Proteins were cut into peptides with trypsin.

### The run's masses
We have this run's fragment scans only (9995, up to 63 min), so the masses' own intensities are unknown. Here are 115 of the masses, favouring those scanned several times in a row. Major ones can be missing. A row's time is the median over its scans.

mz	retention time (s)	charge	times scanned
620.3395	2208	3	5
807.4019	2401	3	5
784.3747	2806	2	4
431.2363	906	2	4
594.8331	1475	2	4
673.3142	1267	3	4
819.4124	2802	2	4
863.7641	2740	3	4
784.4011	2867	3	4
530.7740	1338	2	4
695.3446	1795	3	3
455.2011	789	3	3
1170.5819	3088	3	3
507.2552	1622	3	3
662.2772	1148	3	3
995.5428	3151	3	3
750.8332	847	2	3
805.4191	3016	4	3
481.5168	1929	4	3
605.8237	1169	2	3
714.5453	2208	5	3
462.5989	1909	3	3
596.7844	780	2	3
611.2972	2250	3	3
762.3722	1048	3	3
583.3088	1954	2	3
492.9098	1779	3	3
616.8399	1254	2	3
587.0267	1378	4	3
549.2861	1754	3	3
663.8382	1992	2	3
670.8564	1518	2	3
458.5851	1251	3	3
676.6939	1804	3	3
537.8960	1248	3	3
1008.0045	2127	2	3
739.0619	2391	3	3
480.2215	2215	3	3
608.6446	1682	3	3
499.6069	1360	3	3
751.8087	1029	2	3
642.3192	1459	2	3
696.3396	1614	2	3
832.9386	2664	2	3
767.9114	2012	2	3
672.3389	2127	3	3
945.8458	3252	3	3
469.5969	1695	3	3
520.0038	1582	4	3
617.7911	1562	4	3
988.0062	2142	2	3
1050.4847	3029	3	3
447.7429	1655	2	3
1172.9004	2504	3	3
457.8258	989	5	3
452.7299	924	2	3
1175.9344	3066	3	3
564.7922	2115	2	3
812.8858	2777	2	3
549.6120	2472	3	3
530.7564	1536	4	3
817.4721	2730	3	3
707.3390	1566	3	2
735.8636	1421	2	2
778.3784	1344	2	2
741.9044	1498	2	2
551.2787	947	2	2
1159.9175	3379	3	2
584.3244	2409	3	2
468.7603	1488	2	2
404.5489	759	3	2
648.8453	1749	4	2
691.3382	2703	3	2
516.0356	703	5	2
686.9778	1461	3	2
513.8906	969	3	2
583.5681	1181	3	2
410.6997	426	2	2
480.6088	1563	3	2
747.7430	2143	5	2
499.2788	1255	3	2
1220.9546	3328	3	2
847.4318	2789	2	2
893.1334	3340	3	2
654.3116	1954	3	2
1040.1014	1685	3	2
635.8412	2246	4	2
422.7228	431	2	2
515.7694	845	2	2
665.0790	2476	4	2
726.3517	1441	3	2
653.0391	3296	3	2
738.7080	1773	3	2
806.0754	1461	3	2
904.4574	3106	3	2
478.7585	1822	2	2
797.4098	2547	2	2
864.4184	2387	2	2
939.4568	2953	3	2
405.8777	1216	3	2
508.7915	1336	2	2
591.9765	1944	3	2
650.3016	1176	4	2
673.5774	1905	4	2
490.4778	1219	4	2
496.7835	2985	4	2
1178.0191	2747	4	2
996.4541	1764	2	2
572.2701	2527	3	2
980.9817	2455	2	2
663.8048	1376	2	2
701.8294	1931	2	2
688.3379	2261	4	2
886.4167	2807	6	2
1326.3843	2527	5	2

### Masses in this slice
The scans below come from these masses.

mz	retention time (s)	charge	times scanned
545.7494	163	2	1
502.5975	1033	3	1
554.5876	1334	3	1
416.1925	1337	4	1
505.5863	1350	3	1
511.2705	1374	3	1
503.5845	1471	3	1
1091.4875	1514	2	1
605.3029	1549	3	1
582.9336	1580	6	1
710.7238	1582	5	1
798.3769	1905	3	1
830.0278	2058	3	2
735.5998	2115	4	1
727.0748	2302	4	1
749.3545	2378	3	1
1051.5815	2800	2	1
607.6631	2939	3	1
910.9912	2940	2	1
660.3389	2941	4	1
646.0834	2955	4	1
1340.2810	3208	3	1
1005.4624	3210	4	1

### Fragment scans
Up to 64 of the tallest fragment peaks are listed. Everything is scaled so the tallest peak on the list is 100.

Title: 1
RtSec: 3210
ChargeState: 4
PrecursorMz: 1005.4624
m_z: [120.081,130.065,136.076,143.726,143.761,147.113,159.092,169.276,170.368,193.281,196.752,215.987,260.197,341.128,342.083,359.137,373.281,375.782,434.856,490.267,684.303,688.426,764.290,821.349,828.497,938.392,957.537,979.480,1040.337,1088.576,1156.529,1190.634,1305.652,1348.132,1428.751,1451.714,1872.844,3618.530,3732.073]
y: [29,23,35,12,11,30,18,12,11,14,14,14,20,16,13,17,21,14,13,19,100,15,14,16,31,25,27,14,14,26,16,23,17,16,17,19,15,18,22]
Possible sequences:
1. ESYC(+57.02)LEGVWTTPPSC(+57.02)LEPC(+57.02)TLSFDTMENNNLLLK: uncertain
Explained peaks:
imm. F	120.081
imm. Y	136.076
y1	147.113
imm. W	159.092
y2	260.197
PC(+57.02)T-18 internal	341.128
PC(+57.02)T internal	359.137
y3	373.281
PPSC(+57.02)LE internal	684.303
b6-18	764.290
y7	828.497
b8	938.392
y8	957.537
y9	1088.576
y12	1451.714

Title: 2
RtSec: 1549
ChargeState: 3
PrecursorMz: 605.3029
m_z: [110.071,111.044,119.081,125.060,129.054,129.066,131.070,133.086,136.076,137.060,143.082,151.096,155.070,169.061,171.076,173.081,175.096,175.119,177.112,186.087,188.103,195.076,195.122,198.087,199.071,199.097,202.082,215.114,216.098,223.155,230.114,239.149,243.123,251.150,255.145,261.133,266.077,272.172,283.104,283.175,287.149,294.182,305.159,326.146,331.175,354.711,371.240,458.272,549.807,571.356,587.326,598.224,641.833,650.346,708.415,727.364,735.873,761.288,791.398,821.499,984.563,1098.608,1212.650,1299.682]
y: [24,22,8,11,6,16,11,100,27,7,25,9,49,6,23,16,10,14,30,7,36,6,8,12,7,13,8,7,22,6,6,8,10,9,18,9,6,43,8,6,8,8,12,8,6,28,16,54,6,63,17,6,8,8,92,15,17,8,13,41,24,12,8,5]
Possible sequences:
1. NTQGNSNNYLHLSVPR: secure
Explained peaks:
imm. H	110.071
imm. Y	136.076
y1	175.119
QG internal	186.087
a2	188.103
b2-18	198.087
b2-17	199.071
NS internal	202.082
b2	216.098
LH-28 internal	223.155
TQ internal	230.114
LH internal	251.150
y2-17	255.145
y2	272.172
b3-18	326.146
y6^2	354.711
y3	371.240
y4	458.272
y9^2	549.807
y5	571.356
y11-17^2	641.833
y11^2	650.346
y6	708.415
y13-17^2	727.364
y13^2	735.873
y14-17^2	791.398
y7	821.499
y8	984.563
y9	1098.608
y10	1212.650
y11	1299.682

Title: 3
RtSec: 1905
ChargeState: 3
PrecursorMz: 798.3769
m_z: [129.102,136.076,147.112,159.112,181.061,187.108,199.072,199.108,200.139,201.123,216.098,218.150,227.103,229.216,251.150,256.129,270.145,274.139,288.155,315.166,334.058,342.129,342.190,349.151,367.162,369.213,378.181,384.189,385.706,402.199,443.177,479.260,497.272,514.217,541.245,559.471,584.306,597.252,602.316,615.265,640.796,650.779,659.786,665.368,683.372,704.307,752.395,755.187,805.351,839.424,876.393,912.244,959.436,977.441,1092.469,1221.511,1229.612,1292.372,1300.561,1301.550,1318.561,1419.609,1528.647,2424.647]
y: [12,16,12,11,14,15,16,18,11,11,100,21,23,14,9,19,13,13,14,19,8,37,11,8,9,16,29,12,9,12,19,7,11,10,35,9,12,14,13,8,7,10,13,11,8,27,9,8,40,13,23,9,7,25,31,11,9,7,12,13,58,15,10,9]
Possible sequences:
1. SQVSLSVSSVTPEDTATYYC(+57.02)AK: secure
Explained peaks:
y1-18	129.102
imm. Y	136.076
y1	147.112
VS-28 internal	159.112
VS internal	187.108
b2-17	199.072
TP internal	199.108
y2-18	200.139
y2-17	201.123
b2	216.098
y2	218.150
PE internal	227.103
SVS-18 internal	256.129
SLS-18 internal	270.145
SVS internal	274.139
SLS internal	288.155
b3	315.166
PED internal	342.129
y3	378.181
b4-18	384.189
b4	402.199
TPED internal	443.177
b5-18	497.272
PEDTA internal	514.217
y4	541.245
b6-18	584.306
b6	602.316
PEDTAT internal	615.265
y11-18^2	650.779
y11^2	659.786
b7-18	683.372
y5	704.307
y6	805.351
y7	876.393
y8-18	959.436
y8	977.441
y9	1092.469
y10	1221.511
y11-18	1300.561
y11	1318.561
y12	1419.609

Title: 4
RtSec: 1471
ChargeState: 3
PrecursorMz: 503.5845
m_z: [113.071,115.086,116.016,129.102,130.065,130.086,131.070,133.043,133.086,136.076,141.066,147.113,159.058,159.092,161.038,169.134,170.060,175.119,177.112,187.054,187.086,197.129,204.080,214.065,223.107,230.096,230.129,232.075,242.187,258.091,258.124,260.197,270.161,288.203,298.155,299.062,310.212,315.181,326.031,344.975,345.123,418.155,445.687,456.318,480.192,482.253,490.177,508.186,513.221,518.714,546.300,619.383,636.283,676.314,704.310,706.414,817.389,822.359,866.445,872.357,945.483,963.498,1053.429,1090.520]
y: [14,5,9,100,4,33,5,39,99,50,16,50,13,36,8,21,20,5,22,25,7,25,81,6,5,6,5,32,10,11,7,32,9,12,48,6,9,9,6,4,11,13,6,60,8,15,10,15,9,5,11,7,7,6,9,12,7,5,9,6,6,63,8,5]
Possible sequences:
1. C(+57.02)AWKPC(+57.02)SYPVIK: secure
Explained peaks:
y1-18	129.102
y1-17	130.086
a1	133.043
imm. Y	136.076
y1	147.113
imm. W	159.092
PV-28 internal	169.134
PV internal	197.129
a2	204.080
b2-18	214.065
PC(+57.02)-28 internal	230.096
AW-28 internal	230.129
b2	232.075
y2-18	242.187
PC(+57.02) internal	258.091
AW internal	258.124
y2	260.197
PVI internal	310.212
WK internal	315.181
PC(+57.02)S internal	345.123
b3	418.155
b7^2	445.687
y4	456.318
y8^2	482.253
PC(+57.02)SY internal	508.186
y9^2	546.300
y5	619.383
PC(+57.02)SYPV internal	704.310
y6	706.414
y7	866.445
b7-18	872.357
y8-18	945.483
y8	963.498
b8	1053.429

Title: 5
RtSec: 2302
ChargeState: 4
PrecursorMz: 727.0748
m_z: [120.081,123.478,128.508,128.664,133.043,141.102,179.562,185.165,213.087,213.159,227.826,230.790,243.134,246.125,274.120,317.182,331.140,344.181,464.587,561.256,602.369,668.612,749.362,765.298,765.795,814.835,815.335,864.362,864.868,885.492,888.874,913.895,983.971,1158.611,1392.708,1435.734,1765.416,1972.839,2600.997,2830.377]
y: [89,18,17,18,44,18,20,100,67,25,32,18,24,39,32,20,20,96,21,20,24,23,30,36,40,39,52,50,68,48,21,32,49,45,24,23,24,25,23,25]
Possible sequences:
1. SWGYHDC(+57.02)NHKEDVVVFC(+57.02)LEGQPDI selected as M+1: probable
Explained peaks:
imm. F	120.081
imm. C(cam)	133.043
a2	246.125
b2	274.120
b3	331.140
y3	344.181
b12^2	765.298
b12^2 M+1	765.795
b13^2	814.835
b13^2 M+1	815.335
b14^2	864.362
b14^2 M+1	864.868
b15^2	913.895

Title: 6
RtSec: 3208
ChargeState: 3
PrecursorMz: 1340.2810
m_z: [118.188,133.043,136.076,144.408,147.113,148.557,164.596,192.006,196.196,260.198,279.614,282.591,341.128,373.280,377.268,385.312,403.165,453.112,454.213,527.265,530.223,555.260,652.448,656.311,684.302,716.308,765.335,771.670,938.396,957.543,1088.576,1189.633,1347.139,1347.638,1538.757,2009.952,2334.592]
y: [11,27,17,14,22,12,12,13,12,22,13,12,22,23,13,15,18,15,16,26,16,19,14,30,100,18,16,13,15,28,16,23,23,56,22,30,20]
Possible sequences:
1. ESYC(+57.02)LEGVWTTPPSC(+57.02)LEPC(+57.02)TLSFDTMENNNLLLK: probable
Explained peaks:
imm. C(cam)	133.043
imm. Y	136.076
y1	147.113
y2	260.198
y3	373.280
C(+57.02)LE internal	403.165
PPSC(+57.02)L internal	555.260
PPSC(+57.02)LE internal	684.302
b8	938.396
y8	957.543
y9	1088.576
y10	1189.633
y23^2	1347.139
y23^2 M+1	1347.638
y13	1538.757
y17	2009.952

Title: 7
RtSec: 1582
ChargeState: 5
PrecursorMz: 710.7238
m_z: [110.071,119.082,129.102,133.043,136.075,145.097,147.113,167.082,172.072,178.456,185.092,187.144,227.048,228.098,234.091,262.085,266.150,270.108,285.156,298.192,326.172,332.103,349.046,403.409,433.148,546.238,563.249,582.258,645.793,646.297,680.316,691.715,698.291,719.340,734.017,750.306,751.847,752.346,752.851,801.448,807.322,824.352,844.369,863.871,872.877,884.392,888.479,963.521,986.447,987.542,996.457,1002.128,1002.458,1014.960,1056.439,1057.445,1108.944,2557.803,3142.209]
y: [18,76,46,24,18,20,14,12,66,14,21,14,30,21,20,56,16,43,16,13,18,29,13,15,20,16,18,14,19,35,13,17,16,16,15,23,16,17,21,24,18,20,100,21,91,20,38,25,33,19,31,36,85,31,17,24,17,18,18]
Possible sequences:
1. TC(+57.02)GNIPDLDHGDVKPSVPPYHH(+57.02)GDSVEFSC(+57.02)R: outside chance
2. TC(+57.02)GNIPDLDHGDVKPSVPPYH(+57.02)HGDSVEFSC(+57.02)R: outside chance
The doubt is over which residue is modified.
Explained peaks (best match):
imm. H	110.071
imm. C(cam)	133.043
imm. Y	136.075
a2	234.091
b2	262.085
GNI internal	285.156
IPD internal	326.172
C(+57.02)GN internal	332.103
b4	433.148
b5	546.238
y14^3	582.258
y5	698.291
y18^3	719.340
b14-18^2	752.851
y13^2	824.352
y14-18^2	863.871
y14^2	872.877
y7	884.392
y26^3	1002.128
y26^3 M+1	1002.458
y9	1056.439

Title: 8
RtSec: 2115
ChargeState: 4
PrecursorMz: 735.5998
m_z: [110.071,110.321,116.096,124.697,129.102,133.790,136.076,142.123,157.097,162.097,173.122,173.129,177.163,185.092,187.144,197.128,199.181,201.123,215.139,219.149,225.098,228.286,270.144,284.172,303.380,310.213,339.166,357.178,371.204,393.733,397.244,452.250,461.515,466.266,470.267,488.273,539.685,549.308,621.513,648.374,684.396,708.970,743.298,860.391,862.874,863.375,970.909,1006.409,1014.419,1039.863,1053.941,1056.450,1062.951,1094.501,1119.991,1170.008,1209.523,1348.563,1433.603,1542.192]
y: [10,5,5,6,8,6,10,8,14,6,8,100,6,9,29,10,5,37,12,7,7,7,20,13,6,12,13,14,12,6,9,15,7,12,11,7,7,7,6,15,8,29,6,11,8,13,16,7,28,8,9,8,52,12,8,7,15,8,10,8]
Possible sequences:
1. SLSSILTLPSSEYQSHDAYTC(+57.02)EVSHK: secure
Explained peaks:
imm. H	110.071
y1-18	129.102
imm. Y	136.076
PS-28 internal	157.097
a2	173.129
PS internal	185.092
LT-28 internal	187.144
LT-18 internal	197.128
b2	201.123
LT internal	215.139
SH internal	225.098
b3-18	270.144
y2	284.172
b4-18	357.178
y3	371.204
y4	470.267
b5	488.273
b7-18	684.396
y18^3	708.970
y7	860.391
y14^2	862.874
y14^2 M+1	863.375
y16^2	970.909
y17^2	1014.419
y18-18^2	1053.941
y18^2	1062.951
y9	1094.501
y20^2	1170.008
y10	1209.523
y12	1433.603

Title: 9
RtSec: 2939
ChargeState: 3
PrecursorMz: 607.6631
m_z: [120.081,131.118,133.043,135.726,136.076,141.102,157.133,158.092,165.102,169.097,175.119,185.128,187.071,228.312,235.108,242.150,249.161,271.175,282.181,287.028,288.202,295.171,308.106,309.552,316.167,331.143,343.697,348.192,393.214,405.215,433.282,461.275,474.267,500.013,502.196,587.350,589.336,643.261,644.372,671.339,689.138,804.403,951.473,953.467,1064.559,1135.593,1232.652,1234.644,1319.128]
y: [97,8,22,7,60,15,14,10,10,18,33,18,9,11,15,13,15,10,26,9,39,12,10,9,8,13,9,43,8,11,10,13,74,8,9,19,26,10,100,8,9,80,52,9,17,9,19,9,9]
Possible sequences:
1. LAYLQPALFC(+57.02)GLGELR: secure
Explained peaks:
imm. F	120.081
imm. C(cam)	133.043
imm. Y	136.076
PA-28 internal	141.102
a2	157.133
y1-17	158.092
PA internal	169.097
y1	175.119
b2	185.128
GE internal	187.071
AY internal	235.108
LQ internal	242.150
y2-17	271.175
PAL internal	282.181
y2	288.202
FC(+57.02) internal	308.106
C(+57.02)GL internal	331.143
b3	348.192
YLQ internal	405.215
a4	433.282
b4	461.275
y4	474.267
y5	587.350
b5	589.336
y6	644.372
y7	804.403
y8	951.473
y9	1064.559
y10	1135.593
y11	1232.652

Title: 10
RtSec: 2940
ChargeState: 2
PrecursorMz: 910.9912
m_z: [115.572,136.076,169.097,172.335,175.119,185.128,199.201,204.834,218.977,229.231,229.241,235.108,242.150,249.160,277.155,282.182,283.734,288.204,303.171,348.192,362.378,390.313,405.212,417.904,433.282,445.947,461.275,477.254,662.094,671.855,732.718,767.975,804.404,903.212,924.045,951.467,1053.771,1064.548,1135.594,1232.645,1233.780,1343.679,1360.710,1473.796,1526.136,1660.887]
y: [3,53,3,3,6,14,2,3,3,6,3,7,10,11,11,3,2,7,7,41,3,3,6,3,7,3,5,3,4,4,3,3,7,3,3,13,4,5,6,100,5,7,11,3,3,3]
The same neutral mass as scan 9, in a different charge state and at about the same time. The peaks in common include that scan's b4, y1, y2, y7, y8, y9, y10 and y11.
Possible sequences:
1. LAYLQPALFC(+57.02)GLGELR: secure
Explained peaks:
imm. Y	136.076
PA internal	169.097
y1	175.119
b2	185.128
AY internal	235.108
LQ internal	242.150
YL-28 internal	249.160
YL internal	277.155
PAL internal	282.182
y2	288.204
b3	348.192
YLQ internal	405.212
a4	433.282
b4	461.275
y12-18^2	671.855
y7	804.404
y8	951.467
y9	1064.548
y10	1135.594
y11	1232.645
y12-17	1343.679
y12	1360.710
y13	1473.796

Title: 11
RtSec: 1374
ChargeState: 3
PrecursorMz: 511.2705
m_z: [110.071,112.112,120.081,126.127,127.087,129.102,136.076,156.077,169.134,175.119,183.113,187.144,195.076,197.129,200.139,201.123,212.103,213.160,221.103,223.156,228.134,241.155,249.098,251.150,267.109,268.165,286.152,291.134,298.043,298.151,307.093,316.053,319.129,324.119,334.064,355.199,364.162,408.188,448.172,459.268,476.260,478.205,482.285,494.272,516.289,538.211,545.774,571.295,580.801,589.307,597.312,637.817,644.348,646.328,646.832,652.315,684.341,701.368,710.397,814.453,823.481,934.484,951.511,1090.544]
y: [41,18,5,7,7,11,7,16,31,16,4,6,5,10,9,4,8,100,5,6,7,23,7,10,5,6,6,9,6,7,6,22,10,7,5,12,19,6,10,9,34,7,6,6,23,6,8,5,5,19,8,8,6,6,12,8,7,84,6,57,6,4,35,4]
Possible sequences:
1. (+26.02)-TLNPEHLGQGGVQR: favoured
Explained peaks:
imm. H	110.071
y1	175.119
LN-28 internal	200.139
NP internal	212.103
a2	213.160
HL-28 internal	223.156
LN internal	228.134
b2	241.155
EH-18 internal	249.098
HL internal	251.150
EH internal	267.109
y2-17	286.152
b3	355.199
PEH internal	364.162
y4	459.268
y9^2	476.260
NPEH internal	478.205
y5	516.289
y11^2	589.307
y12-17^2	637.817
y6	644.348
y12^2	646.328
y7-17	684.341
y7	701.368
y8	814.453
y9-17	934.484
y9	951.511

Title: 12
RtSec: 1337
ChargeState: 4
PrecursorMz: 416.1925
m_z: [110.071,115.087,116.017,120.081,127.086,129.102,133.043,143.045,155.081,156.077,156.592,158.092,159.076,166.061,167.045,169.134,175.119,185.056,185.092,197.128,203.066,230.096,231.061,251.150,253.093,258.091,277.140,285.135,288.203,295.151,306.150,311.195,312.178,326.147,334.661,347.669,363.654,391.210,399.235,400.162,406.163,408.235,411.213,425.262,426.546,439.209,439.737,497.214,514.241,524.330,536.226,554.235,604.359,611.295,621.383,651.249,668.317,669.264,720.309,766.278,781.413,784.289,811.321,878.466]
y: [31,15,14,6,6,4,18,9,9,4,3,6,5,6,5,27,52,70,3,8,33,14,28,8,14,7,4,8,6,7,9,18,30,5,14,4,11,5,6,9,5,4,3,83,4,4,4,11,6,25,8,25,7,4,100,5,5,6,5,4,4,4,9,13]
Possible sequences:
1. DDGPFHDPC(+57.02)PVIHR: secure
Explained peaks:
imm. H	110.071
imm. F	120.081
GP-28 internal	127.086
imm. C(cam)	133.043
GP internal	155.081
y2^2	156.592
y1-17	158.092
PV-28 internal	169.134
y1	175.119
PV internal	197.128
a2	203.066
PC(+57.02)-28 internal	230.096
b2	231.061
IH internal	251.150
HD internal	253.093
PC(+57.02) internal	258.091
FH internal	285.135
y2-17	295.151
y5^2	311.195
y2	312.178
y6^2	391.210
FHD internal	400.162
y3-17	408.235
y3	425.262
y10^3	426.546
GPFH internal	439.209
y7^2	439.737
PFHD internal	497.214
y4	524.330
y5-17	604.359
y5	621.383
b6-18	651.249
b6	669.264
b7-18	766.278
y6	781.413
b7	784.289
y7	878.466

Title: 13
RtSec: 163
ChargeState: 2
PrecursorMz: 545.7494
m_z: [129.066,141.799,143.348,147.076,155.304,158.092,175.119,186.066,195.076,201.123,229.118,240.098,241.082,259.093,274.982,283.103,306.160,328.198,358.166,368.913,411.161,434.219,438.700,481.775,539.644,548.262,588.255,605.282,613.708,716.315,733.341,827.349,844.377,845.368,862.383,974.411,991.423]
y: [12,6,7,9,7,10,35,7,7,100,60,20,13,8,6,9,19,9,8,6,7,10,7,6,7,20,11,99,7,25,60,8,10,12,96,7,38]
Possible sequences:
1. VEEQGNQMR: secure
Explained peaks:
y1-17	158.092
y1	175.119
a2	201.123
b2	229.118
EE-18 internal	241.082
EE internal	259.093
y2	306.160
y3	434.219
y4	548.262
y5-17	588.255
y5	605.282
y6-17	716.315
y6	733.341
y7-18	844.377
y7	862.383
y8	991.423

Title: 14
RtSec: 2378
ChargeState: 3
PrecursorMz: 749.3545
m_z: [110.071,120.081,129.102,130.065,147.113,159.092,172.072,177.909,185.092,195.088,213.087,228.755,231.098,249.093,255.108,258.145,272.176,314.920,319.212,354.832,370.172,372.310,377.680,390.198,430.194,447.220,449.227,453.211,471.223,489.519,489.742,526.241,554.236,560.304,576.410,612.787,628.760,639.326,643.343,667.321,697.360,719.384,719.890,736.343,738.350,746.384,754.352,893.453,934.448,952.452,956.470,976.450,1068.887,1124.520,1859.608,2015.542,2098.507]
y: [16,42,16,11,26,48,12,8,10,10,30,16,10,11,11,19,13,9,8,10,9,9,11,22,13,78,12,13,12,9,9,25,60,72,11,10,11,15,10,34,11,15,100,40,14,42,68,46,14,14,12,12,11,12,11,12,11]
Possible sequences:
1. (+26.02)-EGFGHLSPTGNTEFWLGNEK: probable
Explained peaks:
imm. H	110.071
imm. F	120.081
y1-18	129.102
y1	147.113
imm. W	159.092
GN internal	172.072
a2	185.092
GH internal	195.088
b2	213.087
TE internal	231.098
y2-18	258.145
PTGN internal	370.172
b7^2	377.680
y3	390.198
y4-17	430.194
y4	447.220
PTGNT internal	471.223
a5	526.241
b5	554.236
y5	560.304
b12^2	612.787
a6	639.326
b6	667.321
b7-18	736.343
y13-17^2	738.350
y6	746.384
b7	754.352
y7	893.453
b9-18	934.448
b9	952.452

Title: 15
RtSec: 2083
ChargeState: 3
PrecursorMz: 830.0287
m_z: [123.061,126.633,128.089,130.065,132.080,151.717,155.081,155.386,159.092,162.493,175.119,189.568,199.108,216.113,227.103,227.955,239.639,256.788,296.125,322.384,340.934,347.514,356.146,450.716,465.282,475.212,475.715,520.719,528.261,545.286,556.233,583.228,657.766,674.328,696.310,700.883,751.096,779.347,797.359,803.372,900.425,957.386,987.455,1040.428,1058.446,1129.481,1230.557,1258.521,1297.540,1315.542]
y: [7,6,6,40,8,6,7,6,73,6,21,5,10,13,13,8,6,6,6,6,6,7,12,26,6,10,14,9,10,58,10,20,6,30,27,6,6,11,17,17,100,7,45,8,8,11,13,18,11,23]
Possible sequences:
1. SWDH(+57.02)LTC(+57.02)TAEGWSPEEPC(+57.02)LR: outside chance
2. (+57.02)-SWDHLTC(+57.02)TAEGWSPEEPC(+57.02)LR: outside chance
3. SWD(+57.02)HLTC(+57.02)TAEGWSPEEPC(+57.02)LR: outside chance
The doubt is over which residue is modified.
Explained peaks (best match):
imm. W	159.092
y1	175.119
PE-28 internal	199.108
PE internal	227.103
PEE internal	356.146
y7^2	450.716
b8-18^2	520.719
y4-17	528.261
y4	545.286
b9-18^2	556.233
b4	583.228
y5	674.328
b5	696.310
b6-18	779.347
b6	797.359
y6	803.372
y7	900.425
b7	957.386
y8	987.455
b8-18	1040.428
b8	1058.446
b9	1129.481
y10	1230.557
b10	1258.521
b11-18	1297.540
b11	1315.542

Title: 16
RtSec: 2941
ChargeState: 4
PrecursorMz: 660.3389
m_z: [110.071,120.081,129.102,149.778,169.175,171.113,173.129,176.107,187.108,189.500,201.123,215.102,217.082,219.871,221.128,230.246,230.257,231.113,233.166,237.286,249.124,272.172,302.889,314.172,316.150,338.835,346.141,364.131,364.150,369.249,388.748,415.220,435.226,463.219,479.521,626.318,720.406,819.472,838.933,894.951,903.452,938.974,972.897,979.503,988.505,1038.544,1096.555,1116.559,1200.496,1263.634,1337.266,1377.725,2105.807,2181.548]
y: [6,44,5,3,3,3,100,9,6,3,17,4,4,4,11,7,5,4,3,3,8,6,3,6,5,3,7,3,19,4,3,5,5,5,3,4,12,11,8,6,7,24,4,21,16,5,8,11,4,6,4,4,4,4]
Possible sequences:
1. SLFTDVVAEKD(+57.02)LFHC(+57.02)VSFTLPR: outside chance
2. SLFTDVVAEK(+57.02)DLFHC(+57.02)VSFTLPR: outside chance
The doubt is over which residue is modified.
Explained peaks (best match):
imm. H	110.071
imm. F	120.081
VA internal	171.113
a2	173.129
VS internal	187.108
b2	201.123
DV internal	215.102
TD internal	217.082
FT-28 internal	221.128
FT-18 internal	231.113
FT internal	249.124
y2	272.172
DVV internal	314.172
TDV internal	316.150
FTD-18 internal	346.141
FTD internal	364.150
TDVV internal	415.220
VSFT internal	435.226
FTDV internal	463.219
y15^3	626.318
y6	720.406
y7	819.472
y13^2	838.933
y14^2	903.452
y15^2	938.974
y8	979.503
y16^2	988.505
y9	1116.559
y10	1263.634

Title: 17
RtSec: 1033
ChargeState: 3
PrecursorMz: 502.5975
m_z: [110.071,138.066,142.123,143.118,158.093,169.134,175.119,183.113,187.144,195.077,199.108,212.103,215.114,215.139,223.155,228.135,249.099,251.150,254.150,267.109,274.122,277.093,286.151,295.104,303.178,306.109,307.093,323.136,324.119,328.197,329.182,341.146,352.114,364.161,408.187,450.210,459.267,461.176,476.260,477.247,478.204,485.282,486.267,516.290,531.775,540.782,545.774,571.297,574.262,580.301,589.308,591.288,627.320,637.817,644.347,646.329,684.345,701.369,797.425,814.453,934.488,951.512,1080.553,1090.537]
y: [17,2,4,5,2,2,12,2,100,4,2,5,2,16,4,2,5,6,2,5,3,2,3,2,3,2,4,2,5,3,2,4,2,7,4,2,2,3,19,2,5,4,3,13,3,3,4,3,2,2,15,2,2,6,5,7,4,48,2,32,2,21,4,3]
Possible sequences:
1. TLNPEHLGQGGVQR: secure
Explained peaks:
imm. H	110.071
y1-17	158.093
y1	175.119
a2	187.144
NP internal	212.103
b2	215.139
HL-28 internal	223.155
LN internal	228.135
EH-18 internal	249.099
HL internal	251.150
EH internal	267.109
y2-17	286.151
y2	303.178
NPE-18 internal	323.136
b3	329.182
NPE internal	341.146
PEH internal	364.161
y4	459.267
y9^2	476.260
PEHL internal	477.247
NPEH internal	478.204
y5	516.290
y10-18^2	531.775
y10^2	540.782
y11-18^2	580.301
y11^2	589.308
y6-17	627.320
y12-17^2	637.817
y6	644.347
y12^2	646.329
y7-17	684.345
y7	701.369
y8-17	797.425
y8	814.453
y9-17	934.488
y9	951.512
y10	1080.553

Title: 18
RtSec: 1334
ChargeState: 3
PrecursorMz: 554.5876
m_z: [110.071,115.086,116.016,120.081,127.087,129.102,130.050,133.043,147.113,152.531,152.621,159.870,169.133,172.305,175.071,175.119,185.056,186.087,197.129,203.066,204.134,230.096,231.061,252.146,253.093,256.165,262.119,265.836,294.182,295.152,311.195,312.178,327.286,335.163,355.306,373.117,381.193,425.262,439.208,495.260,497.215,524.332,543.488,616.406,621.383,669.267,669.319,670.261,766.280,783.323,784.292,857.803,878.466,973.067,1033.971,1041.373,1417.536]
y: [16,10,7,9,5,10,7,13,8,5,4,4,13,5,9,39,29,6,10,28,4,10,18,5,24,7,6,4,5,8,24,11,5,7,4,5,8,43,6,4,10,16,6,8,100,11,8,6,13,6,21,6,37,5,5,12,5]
The same neutral mass as scan 12, in a different charge state and at about the same time. The peaks in common include scan 12's b7, y1, y2, y3, y4, y5, y5^2 and y7.
Possible sequences:
1. DDGPFHDPC(+57.02)PVIHR: secure
Explained peaks:
imm. H	110.071
imm. F	120.081
imm. C(cam)	133.043
PV-28 internal	169.133
y1	175.119
PV internal	197.129
a2	203.066
b2	231.061
HD internal	253.093
y2-17	295.152
y5^2	311.195
y2	312.178
DPC(+57.02) internal	373.117
y3	425.262
GPFH internal	439.208
PFHD internal	497.215
y4	524.332
y5	621.383
b6	669.267
b7-18	766.280
b7	784.292
y7	878.466
b9	1041.373

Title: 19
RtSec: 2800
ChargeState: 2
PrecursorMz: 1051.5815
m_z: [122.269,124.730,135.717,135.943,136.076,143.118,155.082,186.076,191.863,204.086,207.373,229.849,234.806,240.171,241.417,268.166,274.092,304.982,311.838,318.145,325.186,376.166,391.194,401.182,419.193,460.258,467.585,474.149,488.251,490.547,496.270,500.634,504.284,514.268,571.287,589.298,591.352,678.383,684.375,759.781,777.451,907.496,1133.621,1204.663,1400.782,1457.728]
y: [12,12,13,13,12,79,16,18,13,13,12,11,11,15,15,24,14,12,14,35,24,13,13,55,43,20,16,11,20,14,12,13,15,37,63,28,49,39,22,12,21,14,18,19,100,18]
Possible sequences:
1. (+57.02)-IPGYTIPVANIEVSPFTVK: favoured
Explained peaks:
imm. Y	136.076
a1	143.118
PG internal	155.082
a2	240.171
b2	268.166
PGY internal	318.145
b3	325.186
PGYT internal	419.193
a4	460.258
b4	488.251
b5-18	571.287
b5	589.298
y5	591.352
y6	678.383
b6-18	684.375
y7	777.451
y10	1133.621
y11	1204.663
y13	1400.782

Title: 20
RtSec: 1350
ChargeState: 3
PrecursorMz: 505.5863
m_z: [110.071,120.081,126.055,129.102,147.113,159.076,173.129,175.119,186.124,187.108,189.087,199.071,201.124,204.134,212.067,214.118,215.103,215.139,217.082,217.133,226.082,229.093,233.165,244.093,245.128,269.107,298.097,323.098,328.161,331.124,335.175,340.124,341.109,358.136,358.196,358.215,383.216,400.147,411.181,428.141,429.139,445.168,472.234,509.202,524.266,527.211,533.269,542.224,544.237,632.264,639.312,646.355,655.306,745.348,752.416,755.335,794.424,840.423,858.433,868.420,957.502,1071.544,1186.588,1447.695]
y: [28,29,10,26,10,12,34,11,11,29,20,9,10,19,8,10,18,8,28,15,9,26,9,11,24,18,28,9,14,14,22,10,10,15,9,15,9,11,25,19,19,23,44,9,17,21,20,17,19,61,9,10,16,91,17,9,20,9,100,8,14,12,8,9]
Possible sequences:
1. ISENNVIIC(+57.02)HMGK: secure
Explained peaks:
imm. H	110.071
y1-18	129.102
y1	147.113
a2	173.129
y2-18	186.124
y2-17	187.108
b2	201.124
y2	204.134
NNV internal	328.161
SEN internal	331.124
y3	335.175
ENN-18 internal	340.124
ENN internal	358.136
IC(+57.02)H internal	411.181
C(+57.02)HM internal	429.139
SENN internal	445.168
y4	472.234
IIC(+57.02)H internal	524.266
IC(+57.02)HM internal	542.224
y5	632.264
b6-18	639.312
y6	745.348
y7	858.433
y8	957.502
y9	1071.544

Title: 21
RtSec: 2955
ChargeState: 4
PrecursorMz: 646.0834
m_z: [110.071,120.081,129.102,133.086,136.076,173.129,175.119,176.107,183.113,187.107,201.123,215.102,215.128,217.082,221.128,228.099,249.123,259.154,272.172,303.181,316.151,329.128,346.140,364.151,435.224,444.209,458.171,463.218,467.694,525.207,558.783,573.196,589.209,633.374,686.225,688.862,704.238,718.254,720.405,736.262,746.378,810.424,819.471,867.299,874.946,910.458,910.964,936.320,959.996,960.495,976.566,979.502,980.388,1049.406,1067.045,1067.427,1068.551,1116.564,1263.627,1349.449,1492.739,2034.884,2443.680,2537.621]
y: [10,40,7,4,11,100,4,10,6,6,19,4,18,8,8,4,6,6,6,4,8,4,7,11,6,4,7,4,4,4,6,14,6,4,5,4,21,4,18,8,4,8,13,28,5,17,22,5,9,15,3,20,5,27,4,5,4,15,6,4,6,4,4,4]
Possible sequences:
1. SLFTDVVAEKDLFHC(+57.02)VSFTLPR: secure
Explained peaks:
imm. H	110.071
imm. F	120.081
a2	173.129
y1	175.119
b2-18	183.113
VS internal	187.107
b2	201.123
DV internal	215.102
TD internal	217.082
FT-28 internal	221.128
FT internal	249.123
y2	272.172
TDV internal	316.151
FTD-18 internal	346.140
FTD internal	364.151
VSFT internal	435.224
AEKD internal	444.209
FTDV internal	463.218
y9^2	558.783
y5	633.374
y11^2	688.862
y6	720.405
y12^2	746.378
y13^2	810.424
y7	819.471
y14^2	874.946
y15^2	910.458
y15^2 M+1	910.964
y16^2	959.996
y16^2 M+1	960.495
y8	979.502
y18^2	1067.045
y9	1116.564
y10	1263.627

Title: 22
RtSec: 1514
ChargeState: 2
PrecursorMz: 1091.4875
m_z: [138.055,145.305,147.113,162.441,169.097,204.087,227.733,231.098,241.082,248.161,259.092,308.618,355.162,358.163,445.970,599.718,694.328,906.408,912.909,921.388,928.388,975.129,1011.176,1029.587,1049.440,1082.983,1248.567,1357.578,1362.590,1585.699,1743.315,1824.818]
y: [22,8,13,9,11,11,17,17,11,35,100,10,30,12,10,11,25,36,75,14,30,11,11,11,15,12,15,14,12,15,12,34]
Possible sequences:
1. EEVPAADLSDQVPDTESETK, carrying a sodium ion in place of a proton (+21.982 Da) at an undetermined site: uncertain
Explained peaks:
y1	147.113
PA internal	169.097
a2	231.098
b2-18	241.082
y2	248.161
b2	259.092
b3	358.163
y6	694.328
y8	906.408
y17^2	912.909
b10	1049.440
parent-17^2	1082.983
y11	1248.567
y14	1585.699
y17	1824.818

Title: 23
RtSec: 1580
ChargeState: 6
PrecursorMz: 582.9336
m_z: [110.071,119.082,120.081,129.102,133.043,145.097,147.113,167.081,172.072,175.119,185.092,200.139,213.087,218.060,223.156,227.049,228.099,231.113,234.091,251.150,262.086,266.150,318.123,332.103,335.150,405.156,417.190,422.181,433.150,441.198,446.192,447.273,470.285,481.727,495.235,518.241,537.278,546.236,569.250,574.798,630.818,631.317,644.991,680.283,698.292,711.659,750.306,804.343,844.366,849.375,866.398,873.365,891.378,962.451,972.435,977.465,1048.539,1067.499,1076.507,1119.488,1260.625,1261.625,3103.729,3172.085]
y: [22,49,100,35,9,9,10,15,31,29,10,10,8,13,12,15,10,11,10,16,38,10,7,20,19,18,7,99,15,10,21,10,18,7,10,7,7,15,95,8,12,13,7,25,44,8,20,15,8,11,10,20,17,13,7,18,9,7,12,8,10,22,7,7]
Possible sequences:
1. TC(+57.02)GNIPDLDHGDVKPSVPPYHHGDSVEFSC(+57.02)R: probable
Explained peaks:
imm. H	110.071
imm. F	120.081
imm. C(cam)	133.043
PS-18 internal	167.081
GN internal	172.072
y1	175.119
PS internal	185.092
PD internal	213.087
C(+57.02)G internal	218.060
a2	234.091
b2	262.086
y2-17	318.123
C(+57.02)GN internal	332.103
y2	335.150
y3-17	405.156
y3	422.181
b4	433.150
PDLD internal	441.198
PPYH internal	495.235
a5	518.241
b5	546.236
y4	569.250
y5-18	680.283
y5	698.292
y14^2	844.366

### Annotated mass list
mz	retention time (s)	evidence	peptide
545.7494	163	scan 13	VEEQGNQMR
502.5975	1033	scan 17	TLNPEHLGQGGVQR
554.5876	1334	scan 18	DDGPFHDPC(+57.02)PVIHR
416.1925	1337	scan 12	DDGPFHDPC(+57.02)PVIHR
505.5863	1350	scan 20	ISENNVIIC(+57.02)HMGK
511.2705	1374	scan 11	(+26.02)-TLNPEHLGQGGVQR (uncertain)
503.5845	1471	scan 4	C(+57.02)AWKPC(+57.02)SYPVIK
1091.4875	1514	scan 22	EEVPAADLSDQVPDTESETK with a sodium ion in place of a proton (+21.982 Da) (unlocalised) (only a guess)
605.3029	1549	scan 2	NTQGNSNNYLHLSVPR
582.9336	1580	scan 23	TC(+57.02)GNIPDLDHGDVKPSVPPYHHGDSVEFSC(+57.02)R
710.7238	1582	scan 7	TC(+57.02)GNIPDLDHGDVKPSVPPYHH(+57.02)GDSVEFSC(+57.02)R (only a guess)
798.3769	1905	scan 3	SQVSLSVSSVTPEDTATYYC(+57.02)AK
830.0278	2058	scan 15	SWDH(+57.02)LTC(+57.02)TAEGWSPEEPC(+57.02)LR (only a guess)
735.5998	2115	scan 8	SLSSILTLPSSEYQSHDAYTC(+57.02)EVSHK
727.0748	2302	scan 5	SWGYHDC(+57.02)NHKEDVVVFC(+57.02)LEGQPDI selected as M+1
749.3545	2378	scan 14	(+26.02)-EGFGHLSPTGNTEFWLGNEK
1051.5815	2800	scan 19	(+57.02)-IPGYTIPVANIEVSPFTVK (uncertain)
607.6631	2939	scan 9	LAYLQPALFC(+57.02)GLGELR
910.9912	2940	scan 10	LAYLQPALFC(+57.02)GLGELR
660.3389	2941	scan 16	SLFTDVVAEKD(+57.02)LFHC(+57.02)VSFTLPR (only a guess)
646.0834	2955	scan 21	SLFTDVVAEKDLFHC(+57.02)VSFTLPR
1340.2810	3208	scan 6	ESYC(+57.02)LEGVWTTPPSC(+57.02)LEPC(+57.02)TLSFDTMENNNLLLK
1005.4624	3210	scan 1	ESYC(+57.02)LEGVWTTPPSC(+57.02)LEPC(+57.02)TLSFDTMENNNLLLK (uncertain)